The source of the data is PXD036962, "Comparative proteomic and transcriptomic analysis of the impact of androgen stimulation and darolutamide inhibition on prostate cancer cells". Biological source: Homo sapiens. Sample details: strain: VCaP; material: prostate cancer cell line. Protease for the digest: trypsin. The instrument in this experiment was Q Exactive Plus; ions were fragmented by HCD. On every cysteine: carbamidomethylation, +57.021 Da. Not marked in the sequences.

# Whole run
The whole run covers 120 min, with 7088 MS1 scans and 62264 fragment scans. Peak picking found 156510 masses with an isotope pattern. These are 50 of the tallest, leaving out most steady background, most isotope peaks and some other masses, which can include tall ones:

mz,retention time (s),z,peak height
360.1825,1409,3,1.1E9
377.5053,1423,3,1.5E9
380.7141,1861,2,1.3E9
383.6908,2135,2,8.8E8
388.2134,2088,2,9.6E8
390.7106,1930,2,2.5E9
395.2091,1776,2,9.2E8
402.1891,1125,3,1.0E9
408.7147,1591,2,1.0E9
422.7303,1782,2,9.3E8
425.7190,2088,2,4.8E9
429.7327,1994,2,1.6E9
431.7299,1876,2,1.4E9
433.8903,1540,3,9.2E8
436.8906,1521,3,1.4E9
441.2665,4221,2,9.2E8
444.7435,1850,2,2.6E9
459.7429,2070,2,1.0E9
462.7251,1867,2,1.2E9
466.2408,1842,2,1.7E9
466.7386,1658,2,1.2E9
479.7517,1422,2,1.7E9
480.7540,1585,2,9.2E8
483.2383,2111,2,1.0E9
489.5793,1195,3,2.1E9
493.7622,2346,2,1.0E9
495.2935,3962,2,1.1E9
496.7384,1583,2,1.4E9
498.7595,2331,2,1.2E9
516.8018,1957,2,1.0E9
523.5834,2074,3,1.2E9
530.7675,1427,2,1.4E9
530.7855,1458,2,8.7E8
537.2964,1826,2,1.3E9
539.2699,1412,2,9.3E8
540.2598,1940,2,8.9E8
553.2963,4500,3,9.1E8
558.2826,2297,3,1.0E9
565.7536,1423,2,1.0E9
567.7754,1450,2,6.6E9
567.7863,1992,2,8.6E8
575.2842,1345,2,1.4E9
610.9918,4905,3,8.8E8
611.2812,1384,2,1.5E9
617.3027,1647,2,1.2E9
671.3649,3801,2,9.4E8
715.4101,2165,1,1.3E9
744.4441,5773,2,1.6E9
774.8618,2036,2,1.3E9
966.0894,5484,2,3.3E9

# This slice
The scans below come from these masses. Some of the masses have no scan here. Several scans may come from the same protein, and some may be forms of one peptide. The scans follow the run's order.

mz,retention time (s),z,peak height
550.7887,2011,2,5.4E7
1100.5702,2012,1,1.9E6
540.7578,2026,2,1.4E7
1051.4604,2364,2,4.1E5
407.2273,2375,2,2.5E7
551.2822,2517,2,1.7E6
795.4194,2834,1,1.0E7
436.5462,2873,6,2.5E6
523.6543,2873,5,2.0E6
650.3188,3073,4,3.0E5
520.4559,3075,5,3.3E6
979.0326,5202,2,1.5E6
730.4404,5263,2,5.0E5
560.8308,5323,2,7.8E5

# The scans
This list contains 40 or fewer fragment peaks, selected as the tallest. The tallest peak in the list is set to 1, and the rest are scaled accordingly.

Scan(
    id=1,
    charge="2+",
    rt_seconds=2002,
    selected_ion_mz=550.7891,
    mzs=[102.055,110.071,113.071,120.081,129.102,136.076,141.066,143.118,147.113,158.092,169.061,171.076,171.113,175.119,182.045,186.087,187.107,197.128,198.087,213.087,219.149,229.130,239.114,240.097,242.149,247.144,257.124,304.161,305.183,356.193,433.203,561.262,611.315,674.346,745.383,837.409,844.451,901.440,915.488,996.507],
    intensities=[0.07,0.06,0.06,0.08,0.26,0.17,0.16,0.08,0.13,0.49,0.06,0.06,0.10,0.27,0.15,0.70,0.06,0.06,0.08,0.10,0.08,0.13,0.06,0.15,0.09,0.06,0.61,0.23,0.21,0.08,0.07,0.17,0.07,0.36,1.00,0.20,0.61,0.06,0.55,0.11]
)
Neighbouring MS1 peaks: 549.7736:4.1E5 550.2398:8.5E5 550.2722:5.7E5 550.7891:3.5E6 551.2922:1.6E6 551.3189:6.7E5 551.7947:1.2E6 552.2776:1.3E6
Assignment: NAAVALQEER
P(correct): 99%
Other candidates: none close
Peaks accounted for: y1 (175.119) | y2 (304.161) | y3 (433.203) | y4 (561.262) | y5 (674.346) | y6 (745.383) | y7 (844.451) | y8 (915.488) | b2 (186.087) | b3 (257.124) | b4 (356.193) | b2-NH3 (169.061) | b3-H2O (239.114) | b3-NH3 (240.097) | a2 (158.092) | a3 (229.130) | int. AV-CO (143.118) | int. AV (171.113) | int. LQ (242.149) | immonium E (102.055)

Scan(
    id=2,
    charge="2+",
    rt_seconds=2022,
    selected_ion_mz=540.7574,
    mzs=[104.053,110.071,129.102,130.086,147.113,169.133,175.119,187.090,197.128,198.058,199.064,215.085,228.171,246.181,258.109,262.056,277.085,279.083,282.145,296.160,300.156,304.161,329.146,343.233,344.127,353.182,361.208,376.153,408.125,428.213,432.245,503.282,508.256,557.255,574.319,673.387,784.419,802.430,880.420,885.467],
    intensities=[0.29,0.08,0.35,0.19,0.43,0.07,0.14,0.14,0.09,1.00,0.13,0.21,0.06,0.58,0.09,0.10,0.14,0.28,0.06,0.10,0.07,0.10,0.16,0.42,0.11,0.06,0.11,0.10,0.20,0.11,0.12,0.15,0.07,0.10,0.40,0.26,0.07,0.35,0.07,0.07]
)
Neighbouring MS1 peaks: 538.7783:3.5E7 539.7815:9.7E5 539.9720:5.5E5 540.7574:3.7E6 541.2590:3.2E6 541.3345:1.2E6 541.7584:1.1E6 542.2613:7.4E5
Assignment: MM[Oxidation]EVAAADVK
P(correct): 70%
Other candidates: M[Oxidation]MEVAAADVK (25%)
Localization is not certain.
Fragments explained for the first candidate: y1 (147.113) | y2 (246.181) | y3 (361.208) | y4 (432.245) | y5 (503.282) | y6 (574.319) | y7 (673.387) | y8 (802.430) | b2 (279.083) | b3 (408.125) | y1-H2O (129.102) | y1-NH3 (130.086) | y2-H2O (228.171) | y8-H2O (784.419) | y9-CH4SO (885.467) | b2-CH4SO (215.085) | b3-CH4SO (344.127) | int. AAD (258.109) | int. M[Oxidation]E (277.085) | int. EVA-H2O (282.145) | int. EVA (300.156) | int. AAAD (329.146) | int. M[Oxidation]EV (376.153) | immonium M (104.053)

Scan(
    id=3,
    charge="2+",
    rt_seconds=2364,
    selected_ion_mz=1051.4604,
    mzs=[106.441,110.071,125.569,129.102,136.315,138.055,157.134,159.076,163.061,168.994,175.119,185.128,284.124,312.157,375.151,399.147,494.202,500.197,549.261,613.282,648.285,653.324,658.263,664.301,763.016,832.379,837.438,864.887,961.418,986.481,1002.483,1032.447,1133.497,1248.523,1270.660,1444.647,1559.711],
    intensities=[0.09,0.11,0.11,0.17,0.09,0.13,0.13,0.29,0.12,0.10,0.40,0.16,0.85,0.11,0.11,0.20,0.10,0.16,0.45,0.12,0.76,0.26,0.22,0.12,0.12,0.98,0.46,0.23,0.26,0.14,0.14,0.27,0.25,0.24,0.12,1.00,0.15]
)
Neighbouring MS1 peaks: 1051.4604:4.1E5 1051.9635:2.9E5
Assignment: SATDPADPVDTAEPADSGTER
P(correct): 99%
Other candidates: none close
Peaks accounted for: y1 (175.119) | y5 (549.261) | y8 (832.379) | y9 (961.418) | y10 (1032.447) | y11 (1133.497) | y12 (1248.523) | y14 (1444.647) | b2 (159.076) | b4 (375.151) | b7 (658.263) | int. DPA (284.124) | int. DPV (312.157) | int. DPAD (399.147) | int. PVDTAE (613.282)

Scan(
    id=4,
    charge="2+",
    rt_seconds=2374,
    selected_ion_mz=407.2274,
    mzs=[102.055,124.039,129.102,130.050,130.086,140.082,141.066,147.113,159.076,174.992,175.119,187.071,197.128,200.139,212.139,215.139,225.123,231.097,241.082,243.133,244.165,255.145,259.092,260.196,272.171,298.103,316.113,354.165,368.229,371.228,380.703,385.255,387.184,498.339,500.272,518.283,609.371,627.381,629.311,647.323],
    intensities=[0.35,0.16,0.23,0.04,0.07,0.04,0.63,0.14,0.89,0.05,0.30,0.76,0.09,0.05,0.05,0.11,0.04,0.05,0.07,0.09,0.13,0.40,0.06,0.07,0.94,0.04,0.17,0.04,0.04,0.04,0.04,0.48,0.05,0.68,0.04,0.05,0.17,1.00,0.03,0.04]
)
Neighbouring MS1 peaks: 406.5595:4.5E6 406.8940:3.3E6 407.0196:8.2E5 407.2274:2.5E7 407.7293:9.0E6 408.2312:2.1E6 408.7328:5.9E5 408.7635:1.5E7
Assignment: GEELLPR
P(correct): 65%
Other candidates: GEEIIPR (30%)
These differ only by I and L, which have the same mass.
Fragments explained for the first candidate: y1 (175.119) | y2 (272.171) | y3 (385.255) | y4 (498.339) | y5 (627.381) | b2 (187.071) | b3 (316.113) | y2-NH3 (255.145) | y3-NH3 (368.229) | y5-H2O (609.371) | b3-H2O (298.103) | a2 (159.076) | int. EL-CO (215.139) | int. EL-H2O (225.123) | int. EE-CO (231.097) | int. EE-H2O (241.082) | int. EL (243.133) | int. EE (259.092) | immonium E (102.055)

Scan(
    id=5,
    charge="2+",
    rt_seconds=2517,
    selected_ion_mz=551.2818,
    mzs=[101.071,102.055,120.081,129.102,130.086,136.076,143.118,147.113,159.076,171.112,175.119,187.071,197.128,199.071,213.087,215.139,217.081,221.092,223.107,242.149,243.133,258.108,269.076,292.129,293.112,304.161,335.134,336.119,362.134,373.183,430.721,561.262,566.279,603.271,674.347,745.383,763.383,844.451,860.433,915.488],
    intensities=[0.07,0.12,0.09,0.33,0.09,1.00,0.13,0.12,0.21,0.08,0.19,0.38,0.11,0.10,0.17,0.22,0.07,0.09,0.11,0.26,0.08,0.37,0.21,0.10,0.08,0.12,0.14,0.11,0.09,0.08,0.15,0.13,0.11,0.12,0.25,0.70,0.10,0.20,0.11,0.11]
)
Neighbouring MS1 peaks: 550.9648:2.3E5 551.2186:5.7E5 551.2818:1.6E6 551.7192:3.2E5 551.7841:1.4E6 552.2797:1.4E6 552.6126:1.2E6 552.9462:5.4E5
Against scan 1, the neutral mass is about 0.99 Da heavier. Recurring here: scan 1's y1, y2, y4, y5, y6, y7 and y8. Shifted by that mass: scan 1's b2 to 187.071, b3 to 258.108.
Assignment: N[Deamidated]AAVALQEER
P(correct): 98%
Other candidates: none close
Peaks accounted for: y1 (175.119) | y2 (304.161) | y4 (561.262) | y5 (674.347) | y6 (745.383) | y7 (844.451) | y8 (915.488) | b2 (187.071) | b3 (258.108) | a2 (159.076) | int. AAV (242.149) | immonium Q (101.071) | immonium E (102.055)

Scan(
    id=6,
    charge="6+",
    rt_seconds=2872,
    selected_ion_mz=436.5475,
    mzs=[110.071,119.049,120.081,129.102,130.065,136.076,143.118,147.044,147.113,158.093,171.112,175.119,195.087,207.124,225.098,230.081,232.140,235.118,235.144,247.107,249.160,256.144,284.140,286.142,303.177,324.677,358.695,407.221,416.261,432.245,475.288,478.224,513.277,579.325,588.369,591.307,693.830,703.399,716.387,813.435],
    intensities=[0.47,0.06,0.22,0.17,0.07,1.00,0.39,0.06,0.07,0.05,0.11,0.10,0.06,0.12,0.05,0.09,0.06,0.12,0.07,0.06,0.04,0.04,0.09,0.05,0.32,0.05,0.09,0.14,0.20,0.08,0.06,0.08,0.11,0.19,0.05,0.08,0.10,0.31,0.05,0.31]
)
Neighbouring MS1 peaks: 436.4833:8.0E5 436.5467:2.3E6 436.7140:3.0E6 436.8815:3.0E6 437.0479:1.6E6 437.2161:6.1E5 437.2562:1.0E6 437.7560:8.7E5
Assignment: VYM[Oxidation]GHGGKPWVSDFSHPHYLAGR
P(correct): 90%
Other candidates: none close
Peaks accounted for: y1 (175.119) | y2 (232.140) | y3 (303.177) | y4 (416.261) | y5 (579.325) | y6 (716.387) | y6²⁺ (358.695) | y7 (813.435) | y7²⁺ (407.221) | y12²⁺ (693.830) | y1-NH3 (158.093) | a2 (235.144) | int. GH (195.087) | int. HP-CO (207.124) | int. SH (225.098) | int. HP (235.118) | int. PW-CO (256.144) | int. PW (284.140) | immonium H (110.071) | immonium F (120.081) | immonium Y (136.076)

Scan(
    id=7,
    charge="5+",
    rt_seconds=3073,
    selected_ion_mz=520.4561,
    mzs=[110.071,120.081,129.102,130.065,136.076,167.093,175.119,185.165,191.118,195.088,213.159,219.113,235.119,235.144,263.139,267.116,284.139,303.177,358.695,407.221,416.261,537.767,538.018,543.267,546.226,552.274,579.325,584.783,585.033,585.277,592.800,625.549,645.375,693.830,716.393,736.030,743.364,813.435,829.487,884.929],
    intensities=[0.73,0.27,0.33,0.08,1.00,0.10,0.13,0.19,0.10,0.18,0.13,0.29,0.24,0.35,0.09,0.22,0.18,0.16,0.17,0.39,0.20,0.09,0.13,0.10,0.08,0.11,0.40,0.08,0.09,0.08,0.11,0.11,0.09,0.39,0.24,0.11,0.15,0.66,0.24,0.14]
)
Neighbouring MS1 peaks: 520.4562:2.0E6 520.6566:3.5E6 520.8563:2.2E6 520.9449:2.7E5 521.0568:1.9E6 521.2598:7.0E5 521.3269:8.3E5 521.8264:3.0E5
Relative to scan 6, this peptide measures about 16.00 Da lighter. The peaks in common include scan 6's y1, y3, y4, y5, y6²⁺, y7, y7²⁺ and y12²⁺.
Assignment: VYMGHGGKPWVSDFSHPHYLAGR
P(correct): 99%
Other candidates: none close
Peaks accounted for: y1 (175.119) | y3 (303.177) | y4 (416.261) | y5 (579.325) | y6²⁺ (358.695) | y7 (813.435) | y7²⁺ (407.221) | y10²⁺ (592.800) | y12²⁺ (693.830) | y13²⁺ (743.364) | y15²⁺ (884.929) | b2 (263.139) | a2 (235.144) | int. GH-CO (167.093) | int. GH (195.088) | int. HP (235.119) | int. PW (284.139) | immonium H (110.071) | immonium F (120.081) | immonium Y (136.076)

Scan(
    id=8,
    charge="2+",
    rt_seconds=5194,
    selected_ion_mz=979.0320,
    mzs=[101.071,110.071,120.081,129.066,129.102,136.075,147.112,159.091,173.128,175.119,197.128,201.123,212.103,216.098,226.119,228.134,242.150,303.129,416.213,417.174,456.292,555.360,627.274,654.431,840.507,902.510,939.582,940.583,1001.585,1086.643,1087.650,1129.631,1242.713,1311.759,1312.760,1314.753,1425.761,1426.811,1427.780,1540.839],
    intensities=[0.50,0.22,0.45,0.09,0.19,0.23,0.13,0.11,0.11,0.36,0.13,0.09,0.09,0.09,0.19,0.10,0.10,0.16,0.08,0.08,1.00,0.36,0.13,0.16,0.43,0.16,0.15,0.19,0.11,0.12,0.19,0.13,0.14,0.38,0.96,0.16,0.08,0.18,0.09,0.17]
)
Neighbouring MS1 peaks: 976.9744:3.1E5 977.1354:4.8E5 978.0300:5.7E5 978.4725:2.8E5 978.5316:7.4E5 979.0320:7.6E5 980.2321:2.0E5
Assignment: VGPGFDAALQVSAAIGTNLR
P(correct): 90%
Other candidates: none close
Peaks accounted for: y1 (175.119) | y9 (902.510) | y10 (1001.585) | y11 (1129.631) | y12 (1242.713) | a2 (129.102) | immonium Q (101.071) | immonium F (120.081)

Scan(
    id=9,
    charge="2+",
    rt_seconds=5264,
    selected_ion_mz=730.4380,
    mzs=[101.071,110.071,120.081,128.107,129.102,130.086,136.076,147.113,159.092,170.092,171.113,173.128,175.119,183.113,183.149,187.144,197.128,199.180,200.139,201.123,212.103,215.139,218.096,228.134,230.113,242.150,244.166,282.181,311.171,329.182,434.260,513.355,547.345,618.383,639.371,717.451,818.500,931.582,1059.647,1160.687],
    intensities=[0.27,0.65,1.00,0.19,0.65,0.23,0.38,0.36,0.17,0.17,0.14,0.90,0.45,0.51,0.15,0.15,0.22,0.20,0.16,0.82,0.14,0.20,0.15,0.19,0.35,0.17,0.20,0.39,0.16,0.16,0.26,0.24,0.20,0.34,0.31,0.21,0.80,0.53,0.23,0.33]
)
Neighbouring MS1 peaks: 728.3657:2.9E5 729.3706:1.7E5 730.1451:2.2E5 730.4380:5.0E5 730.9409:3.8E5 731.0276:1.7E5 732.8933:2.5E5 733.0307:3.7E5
Assignment: VTVTQITVALSSLK
P(correct): 99%
Other candidates: none close
Peaks accounted for: y1 (147.113) | y4 (434.260) | y5 (547.345) | y6 (618.383) | y7 (717.451) | y8 (818.500) | y9 (931.582) | y10 (1059.647) | y11 (1160.687) | b2 (201.123) | y1-H2O (129.102) | y1-NH3 (130.086) | b2-H2O (183.113) | b3-H2O (282.181) | a2 (173.128) | int. VA (171.113) | int. IT-CO (187.144) | int. IT-H2O (197.128) | int. TQ-H2O (212.103) | int. IT (215.139) | int. TQ (230.113) | int. QI (242.150) | int. VTQ-H2O (311.171) | int. VTQ (329.182) | immonium Q (101.071)

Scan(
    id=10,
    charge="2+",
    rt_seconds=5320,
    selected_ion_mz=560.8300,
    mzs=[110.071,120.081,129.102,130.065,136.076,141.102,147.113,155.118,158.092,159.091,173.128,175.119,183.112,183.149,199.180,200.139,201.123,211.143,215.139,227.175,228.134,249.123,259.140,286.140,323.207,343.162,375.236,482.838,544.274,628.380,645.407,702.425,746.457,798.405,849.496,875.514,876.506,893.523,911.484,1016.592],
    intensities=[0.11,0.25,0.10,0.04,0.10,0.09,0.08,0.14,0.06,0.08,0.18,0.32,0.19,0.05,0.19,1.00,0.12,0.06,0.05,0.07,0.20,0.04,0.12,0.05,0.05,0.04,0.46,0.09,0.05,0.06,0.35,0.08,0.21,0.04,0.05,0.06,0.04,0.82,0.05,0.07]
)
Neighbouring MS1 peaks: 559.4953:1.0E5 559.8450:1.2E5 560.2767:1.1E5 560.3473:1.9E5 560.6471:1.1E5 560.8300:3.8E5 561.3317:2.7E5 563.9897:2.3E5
Assignment: NIFTPLLFR
P(correct): 99%
Other candidates: none close
Peaks accounted for: y1 (175.119) | y5 (645.407) | y5²⁺ (323.207) | y6 (746.457) | y7 (893.523) | b2 (228.134) | y1-NH3 (158.092) | y5-NH3 (628.380) | y7-H2O (875.514) | a2 (200.139) | int. PL-CO (183.149) | int. LL-CO (199.180) | int. PL (211.143) | int. LL (227.175) | int. FT (249.123) | immonium F (120.081)

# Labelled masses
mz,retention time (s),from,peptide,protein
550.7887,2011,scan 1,NAAVALQEER,ACAD8
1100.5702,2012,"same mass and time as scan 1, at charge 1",NAAVALQEER,ACAD8
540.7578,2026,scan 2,MM[Oxidation]EVAAADVK (site uncertain),CNDP2
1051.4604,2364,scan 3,SATDPADPVDTAEPADSGTER,KDM6B
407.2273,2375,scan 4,GEELLPR (I or L uncertain),MRPS30 (or a close relative)
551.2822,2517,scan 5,N[Deamidated]AAVALQEER,ACAD8
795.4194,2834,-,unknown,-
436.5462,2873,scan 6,VYM[Oxidation]GHGGKPWVSDFSHPHYLAGR,CNDP2
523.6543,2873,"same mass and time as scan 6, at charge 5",VYM[Oxidation]GHGGKPWVSDFSHPHYLAGR,CNDP2
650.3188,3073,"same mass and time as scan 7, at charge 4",VYMGHGGKPWVSDFSHPHYLAGR,CNDP2
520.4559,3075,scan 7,VYMGHGGKPWVSDFSHPHYLAGR,CNDP2
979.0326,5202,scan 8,VGPGFDAALQVSAAIGTNLR,KMT2A
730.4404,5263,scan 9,VTVTQITVALSSLK,TMEM161B
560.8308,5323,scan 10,NIFTPLLFR,TMEM161B

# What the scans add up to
- Scans 2, 6 and 7: 2 peptides of Cytosolic non-specific dipeptidase (CNDP2, Q96KP4). These scans cover residues 44-53 and 376-398 of its 475 residues.
- Scans 9 and 10: 2 peptides of Transmembrane protein 161B (TMEM161B, Q8NDZ6). These scans cover residues 434-456 of its 487 residues.